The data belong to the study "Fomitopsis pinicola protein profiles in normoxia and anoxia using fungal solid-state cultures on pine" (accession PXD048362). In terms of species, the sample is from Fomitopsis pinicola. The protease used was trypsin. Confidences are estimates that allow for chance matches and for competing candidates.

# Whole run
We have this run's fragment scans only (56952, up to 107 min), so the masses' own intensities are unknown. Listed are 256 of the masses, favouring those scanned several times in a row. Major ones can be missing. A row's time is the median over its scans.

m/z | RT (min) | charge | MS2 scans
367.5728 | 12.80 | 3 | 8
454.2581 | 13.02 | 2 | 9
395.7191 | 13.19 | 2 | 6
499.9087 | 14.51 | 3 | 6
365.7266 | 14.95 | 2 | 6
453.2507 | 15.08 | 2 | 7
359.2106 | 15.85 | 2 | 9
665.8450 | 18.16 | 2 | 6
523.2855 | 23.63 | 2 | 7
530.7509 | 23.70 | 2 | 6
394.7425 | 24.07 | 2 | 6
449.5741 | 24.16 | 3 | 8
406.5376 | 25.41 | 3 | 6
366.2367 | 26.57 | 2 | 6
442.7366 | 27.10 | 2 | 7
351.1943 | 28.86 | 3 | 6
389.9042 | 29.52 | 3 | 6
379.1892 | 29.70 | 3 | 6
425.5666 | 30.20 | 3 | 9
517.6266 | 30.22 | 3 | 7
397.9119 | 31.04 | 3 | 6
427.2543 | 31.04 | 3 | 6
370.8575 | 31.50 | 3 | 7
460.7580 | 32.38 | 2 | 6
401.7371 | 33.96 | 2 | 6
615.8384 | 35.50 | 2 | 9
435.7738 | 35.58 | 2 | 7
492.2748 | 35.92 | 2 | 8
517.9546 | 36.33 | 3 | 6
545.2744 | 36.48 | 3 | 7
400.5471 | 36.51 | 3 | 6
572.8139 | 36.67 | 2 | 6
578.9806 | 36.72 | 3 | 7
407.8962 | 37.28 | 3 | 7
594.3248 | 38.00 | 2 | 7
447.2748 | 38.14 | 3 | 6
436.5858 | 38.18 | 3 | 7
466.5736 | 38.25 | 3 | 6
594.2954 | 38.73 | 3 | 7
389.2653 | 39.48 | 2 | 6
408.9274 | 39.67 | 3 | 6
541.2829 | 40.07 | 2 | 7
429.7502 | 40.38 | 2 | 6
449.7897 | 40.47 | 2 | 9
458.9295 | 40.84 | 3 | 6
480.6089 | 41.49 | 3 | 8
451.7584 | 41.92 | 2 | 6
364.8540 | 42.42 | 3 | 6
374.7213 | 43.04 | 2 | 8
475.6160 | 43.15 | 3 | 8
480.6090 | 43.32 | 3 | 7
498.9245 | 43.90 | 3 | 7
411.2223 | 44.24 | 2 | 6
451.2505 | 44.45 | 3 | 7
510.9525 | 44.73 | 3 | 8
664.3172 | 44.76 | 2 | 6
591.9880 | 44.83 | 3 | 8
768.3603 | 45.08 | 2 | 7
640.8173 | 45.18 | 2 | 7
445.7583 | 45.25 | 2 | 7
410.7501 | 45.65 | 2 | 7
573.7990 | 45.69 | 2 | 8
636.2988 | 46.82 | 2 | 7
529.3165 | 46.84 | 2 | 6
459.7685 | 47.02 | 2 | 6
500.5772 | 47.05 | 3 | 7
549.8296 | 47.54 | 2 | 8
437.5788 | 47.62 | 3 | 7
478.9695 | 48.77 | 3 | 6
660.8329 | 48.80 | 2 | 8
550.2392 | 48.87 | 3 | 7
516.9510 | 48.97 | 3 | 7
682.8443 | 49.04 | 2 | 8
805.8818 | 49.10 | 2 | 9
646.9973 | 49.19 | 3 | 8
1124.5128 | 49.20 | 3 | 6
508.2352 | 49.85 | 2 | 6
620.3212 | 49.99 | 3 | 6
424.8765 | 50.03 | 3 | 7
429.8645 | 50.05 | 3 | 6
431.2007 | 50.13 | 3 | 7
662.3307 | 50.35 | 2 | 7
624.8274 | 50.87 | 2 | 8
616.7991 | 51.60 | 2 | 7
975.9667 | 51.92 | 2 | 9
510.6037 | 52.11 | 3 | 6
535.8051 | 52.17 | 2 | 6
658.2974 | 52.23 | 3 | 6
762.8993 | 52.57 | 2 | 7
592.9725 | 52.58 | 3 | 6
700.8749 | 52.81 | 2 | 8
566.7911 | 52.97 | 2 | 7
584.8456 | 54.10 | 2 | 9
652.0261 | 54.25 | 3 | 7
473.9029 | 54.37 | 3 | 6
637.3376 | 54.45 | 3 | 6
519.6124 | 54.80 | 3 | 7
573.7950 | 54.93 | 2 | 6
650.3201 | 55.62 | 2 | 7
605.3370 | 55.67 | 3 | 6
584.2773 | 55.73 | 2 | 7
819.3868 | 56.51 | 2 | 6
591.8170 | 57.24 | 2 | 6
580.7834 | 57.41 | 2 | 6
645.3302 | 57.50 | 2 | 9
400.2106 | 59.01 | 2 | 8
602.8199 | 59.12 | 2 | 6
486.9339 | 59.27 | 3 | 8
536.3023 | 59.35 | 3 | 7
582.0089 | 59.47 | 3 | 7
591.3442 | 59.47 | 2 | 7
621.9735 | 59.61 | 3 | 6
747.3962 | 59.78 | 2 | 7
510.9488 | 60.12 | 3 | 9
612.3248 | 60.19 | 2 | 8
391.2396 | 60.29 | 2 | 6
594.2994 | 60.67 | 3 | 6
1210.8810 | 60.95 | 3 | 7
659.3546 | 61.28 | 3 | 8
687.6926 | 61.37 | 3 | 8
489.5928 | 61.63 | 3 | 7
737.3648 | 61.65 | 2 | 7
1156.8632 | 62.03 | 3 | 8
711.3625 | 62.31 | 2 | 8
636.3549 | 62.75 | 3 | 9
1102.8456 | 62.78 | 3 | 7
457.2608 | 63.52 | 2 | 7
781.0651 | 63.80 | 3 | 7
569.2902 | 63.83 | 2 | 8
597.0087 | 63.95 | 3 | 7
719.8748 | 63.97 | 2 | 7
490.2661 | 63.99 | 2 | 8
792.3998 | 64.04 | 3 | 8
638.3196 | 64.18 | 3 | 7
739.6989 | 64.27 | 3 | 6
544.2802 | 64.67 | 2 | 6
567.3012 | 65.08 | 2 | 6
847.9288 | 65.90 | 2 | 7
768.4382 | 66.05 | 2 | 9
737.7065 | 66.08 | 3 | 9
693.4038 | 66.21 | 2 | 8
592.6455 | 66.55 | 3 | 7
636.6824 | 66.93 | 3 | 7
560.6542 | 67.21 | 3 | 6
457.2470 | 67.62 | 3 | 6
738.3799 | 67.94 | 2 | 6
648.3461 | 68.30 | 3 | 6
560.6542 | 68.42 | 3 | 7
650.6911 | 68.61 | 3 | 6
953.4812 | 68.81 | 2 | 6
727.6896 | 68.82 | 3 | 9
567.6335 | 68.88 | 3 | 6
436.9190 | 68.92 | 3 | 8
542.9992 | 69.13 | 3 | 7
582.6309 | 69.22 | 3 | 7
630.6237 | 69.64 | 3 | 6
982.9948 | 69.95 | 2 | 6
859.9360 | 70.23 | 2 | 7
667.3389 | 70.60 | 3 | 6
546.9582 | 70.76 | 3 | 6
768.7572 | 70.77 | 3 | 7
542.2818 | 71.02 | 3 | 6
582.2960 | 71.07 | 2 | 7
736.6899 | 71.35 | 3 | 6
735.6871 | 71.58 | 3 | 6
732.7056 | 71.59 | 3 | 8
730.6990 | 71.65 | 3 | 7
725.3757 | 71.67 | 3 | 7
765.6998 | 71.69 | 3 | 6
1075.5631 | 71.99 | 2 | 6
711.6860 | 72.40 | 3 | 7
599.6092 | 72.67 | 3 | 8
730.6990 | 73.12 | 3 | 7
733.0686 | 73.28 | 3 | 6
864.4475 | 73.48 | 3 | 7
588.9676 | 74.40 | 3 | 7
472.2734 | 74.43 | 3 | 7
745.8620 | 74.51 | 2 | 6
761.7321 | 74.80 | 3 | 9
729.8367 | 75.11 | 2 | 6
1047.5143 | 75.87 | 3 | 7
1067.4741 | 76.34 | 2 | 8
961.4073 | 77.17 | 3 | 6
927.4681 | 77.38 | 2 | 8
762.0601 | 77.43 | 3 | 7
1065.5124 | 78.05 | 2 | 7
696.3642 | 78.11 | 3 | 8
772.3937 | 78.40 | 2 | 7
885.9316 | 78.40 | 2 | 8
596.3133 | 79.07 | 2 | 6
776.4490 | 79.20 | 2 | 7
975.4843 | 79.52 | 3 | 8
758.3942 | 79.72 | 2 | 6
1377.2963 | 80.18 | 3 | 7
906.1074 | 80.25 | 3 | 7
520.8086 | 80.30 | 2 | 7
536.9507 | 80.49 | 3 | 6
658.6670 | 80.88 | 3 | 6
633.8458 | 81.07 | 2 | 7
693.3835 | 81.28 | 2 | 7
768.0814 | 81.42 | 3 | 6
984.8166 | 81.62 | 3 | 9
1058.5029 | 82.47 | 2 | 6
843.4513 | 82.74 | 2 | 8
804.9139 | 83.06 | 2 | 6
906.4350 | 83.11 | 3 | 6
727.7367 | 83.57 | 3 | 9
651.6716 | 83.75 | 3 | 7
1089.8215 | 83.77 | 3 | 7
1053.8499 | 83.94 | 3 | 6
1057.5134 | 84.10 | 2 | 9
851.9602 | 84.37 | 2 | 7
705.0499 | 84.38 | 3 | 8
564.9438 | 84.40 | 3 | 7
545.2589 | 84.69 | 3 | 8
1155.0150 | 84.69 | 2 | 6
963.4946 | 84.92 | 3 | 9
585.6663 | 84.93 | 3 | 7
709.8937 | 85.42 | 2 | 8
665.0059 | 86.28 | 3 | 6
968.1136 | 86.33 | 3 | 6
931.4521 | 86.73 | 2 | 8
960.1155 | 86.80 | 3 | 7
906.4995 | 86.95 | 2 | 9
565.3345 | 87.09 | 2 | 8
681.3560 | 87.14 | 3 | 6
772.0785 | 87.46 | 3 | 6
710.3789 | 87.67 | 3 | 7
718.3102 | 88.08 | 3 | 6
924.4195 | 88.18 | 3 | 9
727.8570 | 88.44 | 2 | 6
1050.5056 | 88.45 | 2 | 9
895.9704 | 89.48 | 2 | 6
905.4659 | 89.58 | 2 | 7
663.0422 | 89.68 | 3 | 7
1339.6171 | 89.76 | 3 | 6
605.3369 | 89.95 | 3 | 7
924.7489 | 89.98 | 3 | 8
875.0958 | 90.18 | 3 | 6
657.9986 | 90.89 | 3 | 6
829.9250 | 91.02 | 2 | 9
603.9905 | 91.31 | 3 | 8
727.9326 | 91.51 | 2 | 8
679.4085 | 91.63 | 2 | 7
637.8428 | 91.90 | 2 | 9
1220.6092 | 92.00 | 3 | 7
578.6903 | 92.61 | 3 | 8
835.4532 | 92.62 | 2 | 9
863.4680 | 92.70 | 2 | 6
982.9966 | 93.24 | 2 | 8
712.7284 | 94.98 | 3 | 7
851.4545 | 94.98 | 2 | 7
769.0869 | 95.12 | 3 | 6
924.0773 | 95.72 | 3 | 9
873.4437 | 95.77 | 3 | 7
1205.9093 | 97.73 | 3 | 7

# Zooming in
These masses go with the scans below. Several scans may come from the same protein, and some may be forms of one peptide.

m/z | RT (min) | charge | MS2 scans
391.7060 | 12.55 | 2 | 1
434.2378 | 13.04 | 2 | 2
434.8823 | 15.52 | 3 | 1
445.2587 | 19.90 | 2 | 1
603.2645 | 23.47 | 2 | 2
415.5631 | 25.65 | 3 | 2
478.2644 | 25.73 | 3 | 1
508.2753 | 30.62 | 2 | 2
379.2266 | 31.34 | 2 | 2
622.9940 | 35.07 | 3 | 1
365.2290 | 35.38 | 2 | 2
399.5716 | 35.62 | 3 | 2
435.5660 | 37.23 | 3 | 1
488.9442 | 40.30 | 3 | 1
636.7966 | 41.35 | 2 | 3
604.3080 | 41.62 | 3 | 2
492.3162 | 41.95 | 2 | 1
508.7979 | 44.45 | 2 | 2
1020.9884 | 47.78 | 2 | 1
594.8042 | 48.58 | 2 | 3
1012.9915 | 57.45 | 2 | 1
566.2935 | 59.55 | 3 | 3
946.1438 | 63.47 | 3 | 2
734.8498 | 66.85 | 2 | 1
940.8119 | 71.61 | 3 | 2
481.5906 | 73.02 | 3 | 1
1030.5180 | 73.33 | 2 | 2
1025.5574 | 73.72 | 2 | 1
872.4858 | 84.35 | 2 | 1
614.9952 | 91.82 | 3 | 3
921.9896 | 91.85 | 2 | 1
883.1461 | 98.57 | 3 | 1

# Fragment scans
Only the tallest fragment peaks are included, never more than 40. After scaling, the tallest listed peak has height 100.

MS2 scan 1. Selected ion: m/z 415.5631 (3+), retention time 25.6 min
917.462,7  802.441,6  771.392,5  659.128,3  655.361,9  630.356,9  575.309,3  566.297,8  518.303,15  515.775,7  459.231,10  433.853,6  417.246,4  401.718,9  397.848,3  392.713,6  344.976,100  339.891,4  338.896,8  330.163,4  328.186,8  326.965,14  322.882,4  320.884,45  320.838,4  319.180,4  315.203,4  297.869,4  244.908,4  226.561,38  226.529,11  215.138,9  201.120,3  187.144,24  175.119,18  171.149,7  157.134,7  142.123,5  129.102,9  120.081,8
Possible sequences:
  LTLDFHTNKR - 99%
Source protein: 40S ribosomal protein S17 (DAEQUDRAFT_699665, A0A165L032, Daedalea quercina)
Ions assigned: y1 = 175.12 | y4 = 518.30 | y5 = 655.36 | y5++ = 328.19 | y6++ = 401.72 | y7 = 917.46 | y7++ = 459.23 | y8++ = 515.78 | y9++ = 566.30 | b2 = 215.14 | y5-H2O++ = 319.18 | y6-H2O++ = 392.71 | a2 = 187.14 | internal-TLD = 330.16 | imm F = 120.08

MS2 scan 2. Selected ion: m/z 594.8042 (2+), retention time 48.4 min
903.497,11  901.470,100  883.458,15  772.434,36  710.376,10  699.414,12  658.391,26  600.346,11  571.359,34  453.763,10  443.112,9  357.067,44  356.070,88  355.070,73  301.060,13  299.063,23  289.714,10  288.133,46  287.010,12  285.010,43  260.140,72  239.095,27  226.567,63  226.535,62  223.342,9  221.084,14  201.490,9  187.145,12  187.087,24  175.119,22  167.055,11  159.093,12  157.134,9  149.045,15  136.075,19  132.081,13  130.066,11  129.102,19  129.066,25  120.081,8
Possible sequences:
  TWENSPLSVR - 99%
Source protein: Aldehyde dehydrogenase domain-containing protein (FOMPIDRAFT_1131822, S8DT42, Fomitopsis schrenkii)
Ions assigned: y1 = 175.12 | y5 = 571.36 | y6 = 658.39 | y7 = 772.43 | y8 = 901.47 | b2 = 288.13 | y8-H2O = 883.46 | a2 = 260.14 | imm W = 159.09

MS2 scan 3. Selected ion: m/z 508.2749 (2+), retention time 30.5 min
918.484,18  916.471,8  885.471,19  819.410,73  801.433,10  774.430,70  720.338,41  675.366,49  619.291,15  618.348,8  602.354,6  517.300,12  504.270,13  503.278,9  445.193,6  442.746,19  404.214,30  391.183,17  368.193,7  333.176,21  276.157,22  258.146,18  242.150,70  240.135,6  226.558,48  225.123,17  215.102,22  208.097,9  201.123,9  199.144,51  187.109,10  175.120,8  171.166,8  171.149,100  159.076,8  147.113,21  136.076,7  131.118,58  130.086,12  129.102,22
Possible sequences:
  VDAGAVDQLK - 90%
Source protein: Aldehyde dehydrogenase domain-containing protein (FOMPIDRAFT_1131822, S8DT42, Fomitopsis schrenkii)
Ions assigned: y1 = 147.11 | y4 = 503.28 | y5 = 602.35 | y8 = 801.43 | y9 = 916.47 | b2 = 215.10 | y1-H2O = 129.10 | y1-NH3 = 130.09 | a2 = 187.11 | a3 = 258.15
Likely also present: LQVGTIAGEK/2 at m/z 508.29, with b2 = 242.15 | y2 = 276.16 | y3 = 333.18 | y4 = 404.21 | y5 = 517.30 | y6 = 618.35 | y7 = 675.37 | y8 = 774.43

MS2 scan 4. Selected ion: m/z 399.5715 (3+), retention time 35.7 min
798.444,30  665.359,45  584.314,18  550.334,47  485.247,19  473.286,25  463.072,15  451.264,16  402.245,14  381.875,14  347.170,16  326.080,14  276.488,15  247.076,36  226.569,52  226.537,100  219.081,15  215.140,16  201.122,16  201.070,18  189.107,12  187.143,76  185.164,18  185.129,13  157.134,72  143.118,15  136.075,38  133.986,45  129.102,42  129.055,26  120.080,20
Possible sequences:
  AITLTLVNHSK - 90%
Source protein: Vacuolar protein sorting-associated protein 1 (FOMPIDRAFT_1051435, S8E045, Fomitopsis schrenkii)
Ions assigned: y4 = 485.25 | y5 = 584.31 | y7 = 798.44 | b2 = 185.13 | y1-H2O = 129.10 | b9-H2O++ = 473.29 | a2 = 157.13

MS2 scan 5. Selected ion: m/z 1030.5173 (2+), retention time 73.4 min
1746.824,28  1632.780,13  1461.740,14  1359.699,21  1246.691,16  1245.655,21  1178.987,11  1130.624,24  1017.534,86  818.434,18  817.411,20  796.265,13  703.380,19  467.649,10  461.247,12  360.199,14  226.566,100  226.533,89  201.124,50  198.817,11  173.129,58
Possible sequences:
  TVIDGNTNDISLNELTGGAR - 99%
Source protein: Vacuolar protein sorting-associated protein 1 (FOMPIDRAFT_1051435, S8E045, Fomitopsis schrenkii)
Ions assigned: y4 = 360.20 | y5 = 461.25 | y7 = 703.38 | y8 = 817.41 | y10 = 1017.53 | y11 = 1130.62 | y12 = 1245.66 | y13 = 1359.70 | y17 = 1746.82 | b2 = 201.12 | a2 = 173.13

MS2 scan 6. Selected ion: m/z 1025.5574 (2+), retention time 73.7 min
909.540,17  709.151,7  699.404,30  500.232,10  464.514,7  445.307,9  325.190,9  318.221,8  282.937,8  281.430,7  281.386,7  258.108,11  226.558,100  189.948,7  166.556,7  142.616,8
Possible sequences:
  IEQELGTEIQPIPQVIDK - 60%
Source protein: RNA helicase (FOMPIDRAFT_101552, S8DPP3, Fomitopsis schrenkii), if the peptide is right
Ions assigned: y6 = 699.40 | y8 = 909.54 | b4 = 500.23 | internal-PQV = 325.19

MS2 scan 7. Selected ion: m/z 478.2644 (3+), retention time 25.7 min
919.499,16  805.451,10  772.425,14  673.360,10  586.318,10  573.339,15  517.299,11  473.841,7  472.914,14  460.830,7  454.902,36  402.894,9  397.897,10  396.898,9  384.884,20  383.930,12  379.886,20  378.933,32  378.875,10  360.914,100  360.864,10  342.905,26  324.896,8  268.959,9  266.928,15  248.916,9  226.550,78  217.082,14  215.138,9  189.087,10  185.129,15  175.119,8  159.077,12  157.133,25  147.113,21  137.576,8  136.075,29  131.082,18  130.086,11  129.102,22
Possible sequences:
  ASELLNTDKWKK - 90%
Source protein: Aldehyde dehydrogenase domain-containing protein (FOMPIDRAFT_1131822, S8DT42, Fomitopsis schrenkii)
Ions assigned: y1 = 147.11 | y6 = 805.45 | y7 = 919.50 | y9++ = 573.34 | b2 = 159.08 | y1-H2O = 129.10 | y1-NH3 = 130.09 | a2 = 131.08

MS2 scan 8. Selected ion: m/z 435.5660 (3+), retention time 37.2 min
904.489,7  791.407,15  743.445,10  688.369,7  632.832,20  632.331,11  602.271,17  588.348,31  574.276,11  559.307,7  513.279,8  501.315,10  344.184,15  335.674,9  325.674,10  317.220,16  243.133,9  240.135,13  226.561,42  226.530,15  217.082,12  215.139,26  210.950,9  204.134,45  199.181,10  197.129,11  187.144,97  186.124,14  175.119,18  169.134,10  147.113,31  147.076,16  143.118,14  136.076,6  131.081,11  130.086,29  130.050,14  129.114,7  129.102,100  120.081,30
Possible sequences:
  ASELLNTDKWK - 70%
Source protein: Aldehyde dehydrogenase domain-containing protein (FOMPIDRAFT_1131822, S8DT42, Fomitopsis schrenkii), if the peptide is right
Ions assigned: y1 = 147.11 | y6 = 791.41 | y7 = 904.49 | y1-H2O = 129.10 | y1-NH3 = 130.09 | a2 = 131.08

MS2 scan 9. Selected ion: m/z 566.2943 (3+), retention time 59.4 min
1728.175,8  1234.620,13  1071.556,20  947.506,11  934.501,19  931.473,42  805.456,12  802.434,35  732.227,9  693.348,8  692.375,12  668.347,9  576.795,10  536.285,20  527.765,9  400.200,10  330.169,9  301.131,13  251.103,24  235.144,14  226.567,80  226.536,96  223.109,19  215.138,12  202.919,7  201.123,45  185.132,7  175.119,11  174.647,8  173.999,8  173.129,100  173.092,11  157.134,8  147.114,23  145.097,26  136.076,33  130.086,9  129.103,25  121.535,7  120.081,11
Possible sequences:
  ISYVYHELFNNGIK - 99%
Source protein: Vacuolar protein sorting-associated protein 1 (FOMPIDRAFT_1051435, S8E045, Fomitopsis schrenkii)
Ions assigned: y1 = 147.11 | y6 = 692.38 | y7 = 805.46 | y8 = 934.50 | y9 = 1071.56 | y9++ = 536.29 | y10 = 1234.62 | b2 = 201.12 | b9++ = 576.80 | y1-H2O = 129.10 | y1-NH3 = 130.09 | y9-NH3++ = 527.77 | a2 = 173.13 | internal-VYH = 400.20 | imm F = 120.08 | imm Y = 136.08

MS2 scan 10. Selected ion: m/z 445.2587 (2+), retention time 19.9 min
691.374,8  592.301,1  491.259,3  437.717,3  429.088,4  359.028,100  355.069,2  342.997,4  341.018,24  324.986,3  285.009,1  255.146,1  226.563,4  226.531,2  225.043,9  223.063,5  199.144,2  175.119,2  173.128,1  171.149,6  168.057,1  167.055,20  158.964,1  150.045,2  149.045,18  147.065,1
Possible sequences:
  VVSISGTAR - 90%
Source protein: Homoserine acetyltransferase (DAEQUDRAFT_685613, A0A165SW12, Daedalea quercina)
Ions assigned: y1 = 175.12 | y5 = 491.26 | y7 = 691.37 | b2 = 199.14 | a2 = 171.15

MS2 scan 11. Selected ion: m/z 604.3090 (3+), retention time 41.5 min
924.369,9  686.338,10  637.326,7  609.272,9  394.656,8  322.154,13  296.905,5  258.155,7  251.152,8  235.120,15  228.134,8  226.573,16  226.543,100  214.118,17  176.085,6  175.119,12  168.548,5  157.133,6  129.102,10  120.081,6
Possible sequences:
  GGVVQPHIVTDVTADM(+15.99)R - 90%
Source protein: Aldehyde dehydrogenase domain-containing protein (FOMPIDRAFT_1131822, S8DT42, Fomitopsis schrenkii)
Ions assigned: y1 = 175.12 | y2 = 322.15 | y5 = 609.27 | y11++ = 637.33 | b3 = 214.12 | y2-CH4SO = 258.16

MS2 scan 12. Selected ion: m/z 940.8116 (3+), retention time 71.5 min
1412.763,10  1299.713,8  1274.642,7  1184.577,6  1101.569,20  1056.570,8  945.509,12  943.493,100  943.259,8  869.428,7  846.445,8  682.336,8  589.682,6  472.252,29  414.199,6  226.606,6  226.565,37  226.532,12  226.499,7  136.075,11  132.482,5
Possible sequences:
  VDAGAVDQLKGETYVSMLPGGQVTTQR - 60%
Source protein: Aldehyde dehydrogenase domain-containing protein (FOMPIDRAFT_1131822, S8DT42, Fomitopsis schrenkii), if the peptide is right
Ions assigned: y8 = 846.45 | y9 = 943.49 | y9++ = 472.25 | y10 = 1056.57 | y12 = 1274.64 | b5 = 414.20 | b9 = 869.43 | imm Y = 136.08

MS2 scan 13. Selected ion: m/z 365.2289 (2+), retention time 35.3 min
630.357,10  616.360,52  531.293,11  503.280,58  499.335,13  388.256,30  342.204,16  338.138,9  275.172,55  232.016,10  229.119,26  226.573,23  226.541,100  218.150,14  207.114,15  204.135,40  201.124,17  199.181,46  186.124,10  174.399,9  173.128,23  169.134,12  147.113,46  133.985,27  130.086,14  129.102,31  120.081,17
Possible sequences:
  ILDLAGK - 99%
Source protein: RNA helicase (FOMPIDRAFT_101552, S8DPP3, Fomitopsis schrenkii)
Ions assigned: y1 = 147.11 | y2 = 204.14 | y3 = 275.17 | y4 = 388.26 | y5 = 503.28 | b3 = 342.20 | y1-H2O = 129.10 | y1-NH3 = 130.09 | y2-H2O = 186.12 | a2 = 199.18 | internal-LD-CO = 201.12 | internal-LD = 229.12

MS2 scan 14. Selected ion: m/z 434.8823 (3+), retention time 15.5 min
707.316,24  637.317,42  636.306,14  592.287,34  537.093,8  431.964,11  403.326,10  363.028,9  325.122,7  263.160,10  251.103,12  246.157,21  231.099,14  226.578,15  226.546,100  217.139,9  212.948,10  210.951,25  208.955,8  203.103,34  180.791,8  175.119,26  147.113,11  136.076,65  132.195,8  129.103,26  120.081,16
Possible sequences: no confident match

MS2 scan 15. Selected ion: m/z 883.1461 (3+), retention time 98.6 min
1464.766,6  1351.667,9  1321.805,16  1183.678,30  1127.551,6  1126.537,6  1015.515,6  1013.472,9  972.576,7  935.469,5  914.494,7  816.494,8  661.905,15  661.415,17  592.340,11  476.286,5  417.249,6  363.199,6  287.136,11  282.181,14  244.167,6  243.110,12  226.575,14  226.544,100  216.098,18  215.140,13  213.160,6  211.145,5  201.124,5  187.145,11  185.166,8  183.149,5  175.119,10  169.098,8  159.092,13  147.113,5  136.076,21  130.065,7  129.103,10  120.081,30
Possible sequences:
  SQALMAELLHEAGLPNGVLNIISTR - 90%
Source protein: Aldehyde dehydrogenase domain-containing protein (FOMPIDRAFT_1131822, S8DT42, Fomitopsis schrenkii)
Ions assigned: y1 = 175.12 | y3 = 363.20 | y4 = 476.29 | y7 = 816.49 | y9 = 972.58 | y11 = 1183.68 | y11++ = 592.34 | b2 = 216.10 | b3 = 287.14 | b13 = 1351.67 | b14 = 1464.77

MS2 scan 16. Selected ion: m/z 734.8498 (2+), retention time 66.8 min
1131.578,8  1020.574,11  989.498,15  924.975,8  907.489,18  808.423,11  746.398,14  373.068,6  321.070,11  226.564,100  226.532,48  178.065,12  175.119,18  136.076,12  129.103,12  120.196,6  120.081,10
Possible sequences:
  C(+57.02)C(+57.02)QLVYDELIR - 99%
Source protein: Vacuolar protein sorting-associated protein 1 (FOMPIDRAFT_1051435, S8E045, Fomitopsis schrenkii)
Ions assigned: y1 = 175.12 | y6 = 808.42 | y7 = 907.49 | y8 = 1020.57 | b2 = 321.07 | imm Y = 136.08

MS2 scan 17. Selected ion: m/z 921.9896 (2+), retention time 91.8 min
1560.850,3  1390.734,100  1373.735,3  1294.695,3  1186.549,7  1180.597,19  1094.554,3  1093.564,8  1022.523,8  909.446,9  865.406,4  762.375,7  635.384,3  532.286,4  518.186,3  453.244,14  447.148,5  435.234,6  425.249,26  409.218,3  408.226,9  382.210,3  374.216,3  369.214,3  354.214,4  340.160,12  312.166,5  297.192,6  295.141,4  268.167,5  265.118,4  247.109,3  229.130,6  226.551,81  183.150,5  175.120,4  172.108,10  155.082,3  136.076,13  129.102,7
Possible sequences:
  AGGPGLPLSALFTEASAQR - 99%
Source protein: Aldehyde dehydrogenase domain-containing protein (FOMPIDRAFT_1131822, S8DT42, Fomitopsis schrenkii)
Ions assigned: y1 = 175.12 | y3 = 374.22 | y5 = 532.29 | y7 = 762.38 | y8 = 909.45 | y9 = 1022.52 | y10 = 1093.56 | y11 = 1180.60 | y13 = 1390.73 | y15 = 1560.85 | b5 = 340.16 | b6 = 453.24 | b6-H2O = 435.23 | a5 = 312.17 | a6 = 425.25 | internal-GP = 155.08 | internal-PGL = 268.17 | internal-PLSA = 369.21

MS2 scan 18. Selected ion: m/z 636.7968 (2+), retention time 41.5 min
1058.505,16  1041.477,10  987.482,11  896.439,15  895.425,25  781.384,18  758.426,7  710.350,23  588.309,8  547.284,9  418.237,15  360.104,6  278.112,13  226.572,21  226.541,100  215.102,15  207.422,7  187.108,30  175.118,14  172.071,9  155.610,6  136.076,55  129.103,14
Possible sequences:
  DVYNAYETAAR - 99%
Source protein: Aldehyde dehydrogenase domain-containing protein (FOMPIDRAFT_1131822, S8DT42, Fomitopsis schrenkii)
Ions assigned: y1 = 175.12 | y4 = 418.24 | y5 = 547.28 | y6 = 710.35 | y7 = 781.38 | y8 = 895.43 | b2 = 215.10 | y9-NH3 = 1041.48 | a2 = 187.11 | internal-YN = 278.11 | imm Y = 136.08

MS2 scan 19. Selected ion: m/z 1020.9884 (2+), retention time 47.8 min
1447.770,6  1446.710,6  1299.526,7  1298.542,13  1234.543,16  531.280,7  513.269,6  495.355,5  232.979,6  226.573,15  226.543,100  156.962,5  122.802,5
Possible sequences:
  AITSSALVNSGQIC(+57.02)M(+15.99)STER - 60%
Source protein: Aldehyde dehydrogenase domain-containing protein (FOMPIDRAFT_1131822, S8DT42, Fomitopsis schrenkii), if the peptide is right
Ions assigned: y11 = 1298.54 | b6 = 531.28 | y11-CH4SO = 1234.54 | y13-CH4SO = 1446.71 | b6-H2O = 513.27

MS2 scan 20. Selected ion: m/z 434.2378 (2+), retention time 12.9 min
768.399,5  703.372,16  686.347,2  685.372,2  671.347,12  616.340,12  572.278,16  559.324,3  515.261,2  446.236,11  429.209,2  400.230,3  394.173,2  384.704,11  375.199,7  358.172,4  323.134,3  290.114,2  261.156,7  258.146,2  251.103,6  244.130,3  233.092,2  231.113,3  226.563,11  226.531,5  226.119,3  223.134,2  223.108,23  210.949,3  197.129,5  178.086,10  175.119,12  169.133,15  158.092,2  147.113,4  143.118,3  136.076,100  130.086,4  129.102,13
Possible sequences:
  VPVGDQPR - 99%
Source protein: Vacuolar protein sorting-associated protein 1 (FOMPIDRAFT_1051435, S8E045, Fomitopsis schrenkii)
Ions assigned: y1 = 175.12 | y3 = 400.23 | y4 = 515.26 | y5 = 572.28 | y6 = 671.35 | y7 = 768.40 | y7++ = 384.70 | b2 = 197.13 | y1-NH3 = 158.09 | a2 = 169.13
Likely also present: YSGLANNK/2 at m/z 433.72, with y1 = 147.11 | b2 = 251.10 | y2 = 261.16 | y3 = 375.20 | y4 = 446.24 | y5 = 559.32 | y6 = 616.34 | y7 = 703.37

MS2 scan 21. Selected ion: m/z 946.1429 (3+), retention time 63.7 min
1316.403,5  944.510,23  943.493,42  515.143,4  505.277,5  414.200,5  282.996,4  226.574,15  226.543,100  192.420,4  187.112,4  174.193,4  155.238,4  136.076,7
Possible sequences:
  VDAGAVDQLKGETYVSM(+15.99)LPGGQVTTQR - 60%
Source protein: Aldehyde dehydrogenase domain-containing protein (FOMPIDRAFT_1131822, S8DT42, Fomitopsis schrenkii), if the peptide is right
Ions assigned: y4 = 505.28 | y9 = 943.49 | b5 = 414.20 | imm Y = 136.08

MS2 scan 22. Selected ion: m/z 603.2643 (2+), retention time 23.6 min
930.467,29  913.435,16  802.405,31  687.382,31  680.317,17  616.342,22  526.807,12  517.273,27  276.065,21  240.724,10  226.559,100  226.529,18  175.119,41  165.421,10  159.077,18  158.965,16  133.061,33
Possible sequences:
  DC(+57.02)QDAVEAAAR - 99%
Source protein: Aldehyde dehydrogenase domain-containing protein (FOMPIDRAFT_1131822, S8DT42, Fomitopsis schrenkii)
Ions assigned: y1 = 175.12 | y5 = 517.27 | y6 = 616.34 | y7 = 687.38 | y8 = 802.41 | y9 = 930.47 | b2 = 276.07 | y9-NH3 = 913.44

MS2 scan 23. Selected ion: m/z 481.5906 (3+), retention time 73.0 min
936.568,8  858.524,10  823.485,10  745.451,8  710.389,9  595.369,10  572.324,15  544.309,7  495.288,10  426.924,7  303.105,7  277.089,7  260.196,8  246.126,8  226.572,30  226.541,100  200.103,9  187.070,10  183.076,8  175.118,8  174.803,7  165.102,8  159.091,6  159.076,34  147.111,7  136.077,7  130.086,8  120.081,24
Possible sequences:
  AQFC(+57.02)LLDHLGIR - 99%
Source protein: Homoserine acetyltransferase (DAEQUDRAFT_685613, A0A165SW12, Daedalea quercina)
Ions assigned: y1 = 175.12 | y5 = 595.37 | y6 = 710.39 | y7 = 823.49 | y8 = 936.57 | b2 = 200.10 | b2-NH3 = 183.08 | imm F = 120.08

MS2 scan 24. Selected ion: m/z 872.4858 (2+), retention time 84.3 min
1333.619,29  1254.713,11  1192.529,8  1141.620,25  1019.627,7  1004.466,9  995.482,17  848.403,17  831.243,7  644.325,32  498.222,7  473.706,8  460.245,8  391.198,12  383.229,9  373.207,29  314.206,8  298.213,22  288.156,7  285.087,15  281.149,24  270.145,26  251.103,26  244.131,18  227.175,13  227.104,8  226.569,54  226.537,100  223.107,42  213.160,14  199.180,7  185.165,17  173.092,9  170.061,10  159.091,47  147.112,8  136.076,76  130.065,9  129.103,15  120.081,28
Possible sequences:
  TAAFVIPSLQQIDVNK - 90%
Source protein: RNA helicase (FOMPIDRAFT_101552, S8DPP3, Fomitopsis schrenkii)
Ions assigned: y1 = 147.11 | y10 = 1141.62 | y11 = 1254.71 | b2 = 173.09 | b3 = 244.13 | b4 = 391.20 | y1-H2O = 129.10 | imm F = 120.08

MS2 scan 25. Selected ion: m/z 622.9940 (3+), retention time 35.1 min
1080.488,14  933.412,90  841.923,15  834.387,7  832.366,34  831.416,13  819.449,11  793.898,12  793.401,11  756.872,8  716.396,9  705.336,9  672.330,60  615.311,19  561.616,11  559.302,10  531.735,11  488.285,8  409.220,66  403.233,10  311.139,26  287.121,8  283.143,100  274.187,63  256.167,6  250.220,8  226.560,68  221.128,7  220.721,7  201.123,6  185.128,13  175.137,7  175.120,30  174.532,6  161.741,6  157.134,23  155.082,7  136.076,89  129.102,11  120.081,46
Possible sequences:
  LAPGQVNNNKDLDVDVR - 90%
Source protein: Vacuolar protein sorting-associated protein 1 (FOMPIDRAFT_1051435, S8E045, Fomitopsis schrenkii)
Ions assigned: y1 = 175.12 | y2 = 274.19 | y4 = 488.29 | y6 = 716.40 | y7 = 831.42 | y14++ = 793.40 | y15++ = 841.92 | b2 = 185.13 | a2 = 157.13 | y14++ iso1 = 793.90
Likely also present: YFTC(+57.02)GPDEVR/2 at m/z 622.27, with b2 = 311.14 | y3 = 403.23 | y5 = 615.31 | y6 = 672.33 | y7 = 832.37 | y8 = 933.41

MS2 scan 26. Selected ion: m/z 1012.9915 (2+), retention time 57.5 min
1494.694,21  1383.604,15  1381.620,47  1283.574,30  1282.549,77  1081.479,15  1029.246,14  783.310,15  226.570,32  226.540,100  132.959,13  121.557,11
Possible sequences:
  AITSSALVNSGQIC(+57.02)MSTER - 90%
Source protein: Aldehyde dehydrogenase domain-containing protein (FOMPIDRAFT_1131822, S8DT42, Fomitopsis schrenkii)
Ions assigned: y6 = 783.31 | y9 = 1081.48 | y11 = 1282.55 | y12 = 1381.62 | y13 = 1494.69

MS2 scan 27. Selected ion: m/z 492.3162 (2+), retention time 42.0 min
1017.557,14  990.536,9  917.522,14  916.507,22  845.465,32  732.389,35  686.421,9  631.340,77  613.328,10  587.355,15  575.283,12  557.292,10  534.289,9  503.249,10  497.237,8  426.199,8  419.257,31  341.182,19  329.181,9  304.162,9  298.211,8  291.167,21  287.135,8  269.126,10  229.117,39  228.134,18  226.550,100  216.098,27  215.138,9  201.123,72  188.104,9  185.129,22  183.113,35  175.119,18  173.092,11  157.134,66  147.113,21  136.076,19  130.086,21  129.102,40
Possible sequences:
  IALVVQNVK - 99%
Source protein: Ras GTPase-activating protein (FOMPIDRAFT_1035283, S8EHF4, Fomitopsis schrenkii)
Ions assigned: y1 = 147.11 | y5 = 587.36 | y6 = 686.42 | b2 = 185.13 | b3 = 298.21 | y1-H2O = 129.10 | y1-NH3 = 130.09 | a2 = 157.13
Likely also present: LDLNTALTPDKGSK/3 at m/z 491.60, with b2 = 229.12 | y3 = 291.17 | y5 = 534.29 | b5 = 557.29 | y6 = 631.34 | y7 = 732.39 | y9 = 916.51 | y10 = 1017.56

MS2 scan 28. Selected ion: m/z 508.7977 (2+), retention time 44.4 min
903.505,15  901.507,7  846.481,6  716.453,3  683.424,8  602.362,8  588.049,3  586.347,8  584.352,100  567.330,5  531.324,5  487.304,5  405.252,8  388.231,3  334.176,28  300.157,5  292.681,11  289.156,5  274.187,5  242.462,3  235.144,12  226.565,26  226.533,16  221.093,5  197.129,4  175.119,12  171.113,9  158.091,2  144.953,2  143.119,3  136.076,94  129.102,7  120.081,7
Possible sequences:
  LGYVPVVNR - 99%
Source protein: Vacuolar protein sorting-associated protein 1 (FOMPIDRAFT_1051435, S8E045, Fomitopsis schrenkii)
Ions assigned: y1 = 175.12 | y3 = 388.23 | y4 = 487.30 | y5 = 584.35 | y5++ = 292.68 | y6 = 683.42 | y7 = 846.48 | y8 = 903.51 | b2 = 171.11 | b3 = 334.18 | y1-NH3 = 158.09 | y5-NH3 = 567.33 | a2 = 143.12 | internal-VP = 197.13 | internal-GY = 221.09 | imm Y = 136.08
Likely also present: IGEIATVVGR/2 at m/z 507.80, with b3 = 300.16 | y5 = 531.32 | y6 = 602.36 | y9 = 901.51

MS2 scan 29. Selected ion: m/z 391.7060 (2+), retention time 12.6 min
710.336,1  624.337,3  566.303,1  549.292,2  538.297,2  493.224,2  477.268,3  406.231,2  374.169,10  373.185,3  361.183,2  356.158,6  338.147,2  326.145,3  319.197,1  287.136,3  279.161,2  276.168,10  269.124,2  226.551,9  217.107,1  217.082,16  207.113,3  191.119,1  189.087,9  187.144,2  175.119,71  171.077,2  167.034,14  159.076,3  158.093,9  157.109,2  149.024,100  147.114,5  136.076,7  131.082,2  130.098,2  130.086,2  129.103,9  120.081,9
Possible sequences:
  GTFASTAK - 90%
Source protein: MHD domain-containing protein (FOMPIDRAFT_1047112, S8EDP1, Fomitopsis schrenkii)
Ions assigned: y1 = 147.11 | y3 = 319.20 | y4 = 406.23 | y5 = 477.27 | y6 = 624.34 | b2 = 159.08 | y1-H2O = 129.10 | y1-NH3 = 130.09 | a2 = 131.08 | imm F = 120.08

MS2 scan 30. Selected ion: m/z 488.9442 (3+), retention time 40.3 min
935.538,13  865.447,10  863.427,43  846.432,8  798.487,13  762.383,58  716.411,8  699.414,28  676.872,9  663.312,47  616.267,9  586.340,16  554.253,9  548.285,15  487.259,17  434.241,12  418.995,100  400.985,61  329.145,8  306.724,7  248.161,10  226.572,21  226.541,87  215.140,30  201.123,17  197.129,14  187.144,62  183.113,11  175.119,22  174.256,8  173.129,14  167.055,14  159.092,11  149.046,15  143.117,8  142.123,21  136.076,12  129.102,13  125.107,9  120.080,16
Possible sequences:
  LSETVHVLVGTPGR - 99%
Source protein: RNA helicase (FOMPIDRAFT_101552, S8DPP3, Fomitopsis schrenkii)
Ions assigned: y1 = 175.12 | y5 = 487.26 | y6 = 586.34 | y7 = 699.41 | y8 = 798.49 | y9 = 935.54 | b2 = 201.12 | b2-H2O = 183.11 | a2 = 173.13
Likely also present: LTVDNWTK/2 at m/z 488.76, with b2 = 215.14 | y2 = 248.16 | y3 = 434.24 | y4 = 548.29 | y5 = 663.31 | y7 = 863.43

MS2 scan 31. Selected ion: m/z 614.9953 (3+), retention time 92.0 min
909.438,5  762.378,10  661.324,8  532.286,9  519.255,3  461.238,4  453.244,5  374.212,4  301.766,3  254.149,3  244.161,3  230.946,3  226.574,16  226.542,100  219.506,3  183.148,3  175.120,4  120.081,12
The same neutral mass as scan 17, at another charge and at about the same time. Recurring here: that scan's b6, y1, y3, y5, y7 and y8.
Possible sequences:
  AGGPGLPLSALFTEASAQR - 90%
Source protein: Aldehyde dehydrogenase domain-containing protein (FOMPIDRAFT_1131822, S8DT42, Fomitopsis schrenkii)
Ions assigned: y1 = 175.12 | y3 = 374.21 | y4 = 461.24 | y5 = 532.29 | y6 = 661.32 | y7 = 762.38 | y8 = 909.44 | b6 = 453.24 | imm F = 120.08

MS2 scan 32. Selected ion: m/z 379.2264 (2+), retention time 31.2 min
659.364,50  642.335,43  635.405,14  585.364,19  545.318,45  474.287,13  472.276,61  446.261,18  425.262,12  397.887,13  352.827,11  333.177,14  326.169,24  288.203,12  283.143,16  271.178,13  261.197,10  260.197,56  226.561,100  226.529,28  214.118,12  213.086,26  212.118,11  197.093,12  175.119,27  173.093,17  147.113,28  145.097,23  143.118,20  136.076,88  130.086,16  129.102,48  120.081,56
Possible sequences:
  ATLPDIK - 95%
Source protein: Vacuolar protein sorting-associated protein 1 (FOMPIDRAFT_1051435, S8E045, Fomitopsis schrenkii)
Ions assigned: y1 = 147.11 | y2 = 260.20 | y4 = 472.28 | y5 = 585.36 | b2 = 173.09 | y1-H2O = 129.10 | y1-NH3 = 130.09 | a2 = 145.10 | internal-LPD = 326.17

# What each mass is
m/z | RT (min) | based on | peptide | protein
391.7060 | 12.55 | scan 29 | GTFASTAK | MHD domain-containing protein (S8EDP1)
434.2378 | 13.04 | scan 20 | VPVGDQPR | Vacuolar protein sorting-associated protein 1 (S8E045)
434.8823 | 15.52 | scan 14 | not assigned | -
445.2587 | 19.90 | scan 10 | VVSISGTAR | Homoserine acetyltransferase (A0A165SW12)
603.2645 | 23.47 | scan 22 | DC(+57.02)QDAVEAAAR | Aldehyde dehydrogenase domain-containing protein (S8DT42)
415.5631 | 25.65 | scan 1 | LTLDFHTNKR | 40S ribosomal protein S17 (A0A165L032)
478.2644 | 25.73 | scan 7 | ASELLNTDKWKK | Aldehyde dehydrogenase domain-containing protein (S8DT42)
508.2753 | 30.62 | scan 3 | VDAGAVDQLK | Aldehyde dehydrogenase domain-containing protein (S8DT42)
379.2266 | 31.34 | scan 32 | ATLPDIK | Vacuolar protein sorting-associated protein 1 (S8E045)
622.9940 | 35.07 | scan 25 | LAPGQVNNNKDLDVDVR | Vacuolar protein sorting-associated protein 1 (S8E045)
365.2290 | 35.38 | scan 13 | ILDLAGK | RNA helicase (S8DPP3)
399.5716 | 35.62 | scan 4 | AITLTLVNHSK | Vacuolar protein sorting-associated protein 1 (S8E045)
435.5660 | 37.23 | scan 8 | ASELLNTDKWK (uncertain) | Aldehyde dehydrogenase domain-containing protein (S8DT42), if the peptide is right
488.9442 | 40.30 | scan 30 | LSETVHVLVGTPGR | RNA helicase (S8DPP3)
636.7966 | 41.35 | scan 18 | DVYNAYETAAR | Aldehyde dehydrogenase domain-containing protein (S8DT42)
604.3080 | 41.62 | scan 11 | GGVVQPHIVTDVTADM(+15.99)R | Aldehyde dehydrogenase domain-containing protein (S8DT42)
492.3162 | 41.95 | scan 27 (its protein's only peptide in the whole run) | IALVVQNVK | Ras GTPase-activating protein (S8EHF4) (rests on one peptide)
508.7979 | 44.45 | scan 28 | LGYVPVVNR | Vacuolar protein sorting-associated protein 1 (S8E045)
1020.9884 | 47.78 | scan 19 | AITSSALVNSGQIC(+57.02)M(+15.99)STER (uncertain) | Aldehyde dehydrogenase domain-containing protein (S8DT42), if the peptide is right
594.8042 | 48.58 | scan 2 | TWENSPLSVR | Aldehyde dehydrogenase domain-containing protein (S8DT42)
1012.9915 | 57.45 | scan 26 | AITSSALVNSGQIC(+57.02)MSTER | Aldehyde dehydrogenase domain-containing protein (S8DT42)
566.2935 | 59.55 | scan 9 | ISYVYHELFNNGIK | Vacuolar protein sorting-associated protein 1 (S8E045)
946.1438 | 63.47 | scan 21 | VDAGAVDQLKGETYVSM(+15.99)LPGGQVTTQR (uncertain) | Aldehyde dehydrogenase domain-containing protein (S8DT42), if the peptide is right
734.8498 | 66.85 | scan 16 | C(+57.02)C(+57.02)QLVYDELIR | Vacuolar protein sorting-associated protein 1 (S8E045)
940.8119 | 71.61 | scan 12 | VDAGAVDQLKGETYVSMLPGGQVTTQR (uncertain) | Aldehyde dehydrogenase domain-containing protein (S8DT42), if the peptide is right
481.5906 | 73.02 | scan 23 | AQFC(+57.02)LLDHLGIR | Homoserine acetyltransferase (A0A165SW12)
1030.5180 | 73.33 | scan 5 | TVIDGNTNDISLNELTGGAR | Vacuolar protein sorting-associated protein 1 (S8E045)
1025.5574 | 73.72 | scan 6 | IEQELGTEIQPIPQVIDK (uncertain) | RNA helicase (S8DPP3), if the peptide is right
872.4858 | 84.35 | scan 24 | TAAFVIPSLQQIDVNK | RNA helicase (S8DPP3)
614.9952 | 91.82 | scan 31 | AGGPGLPLSALFTEASAQR | Aldehyde dehydrogenase domain-containing protein (S8DT42)
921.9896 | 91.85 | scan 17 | AGGPGLPLSALFTEASAQR | Aldehyde dehydrogenase domain-containing protein (S8DT42)
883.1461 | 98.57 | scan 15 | SQALMAELLHEAGLPNGVLNIISTR | Aldehyde dehydrogenase domain-containing protein (S8DT42)

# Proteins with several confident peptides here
- Scans 2, 3, 7, 11, 15, 17, 18, 22, 26 and 31: 9 peptides of Aldehyde dehydrogenase domain-containing protein (FOMPIDRAFT_1131822, S8DT42, Fomitopsis schrenkii). These scans cover residues 47-57, 61-70, 77-88, 118-127, 188-212, 279-297, 321-339, 363-379 and 420-430 of its 494 residues. Scans 8, 12, 19 and 21 may belong here too.
- Scans 4, 5, 9, 16, 20, 25, 28 and 32: 8 peptides of Vacuolar protein sorting-associated protein 1 (FOMPIDRAFT_1051435, S8E045, Fomitopsis schrenkii). These scans cover residues 165-172, 251-259, 313-319, 361-394, 446-456, 544-560 and 631-641 of its 692 residues.
- Scans 10 and 23: 2 peptides of Homoserine acetyltransferase (DAEQUDRAFT_685613, A0A165SW12, Daedalea quercina). These scans cover residues 219-230 and 259-267 of its 526 residues.
- Scans 13, 24 and 30: 3 peptides of RNA helicase (FOMPIDRAFT_101552, S8DPP3, Fomitopsis schrenkii). These scans cover residues 90-105 and 154-174 of its 490 residues. Scan 6 may belong here too.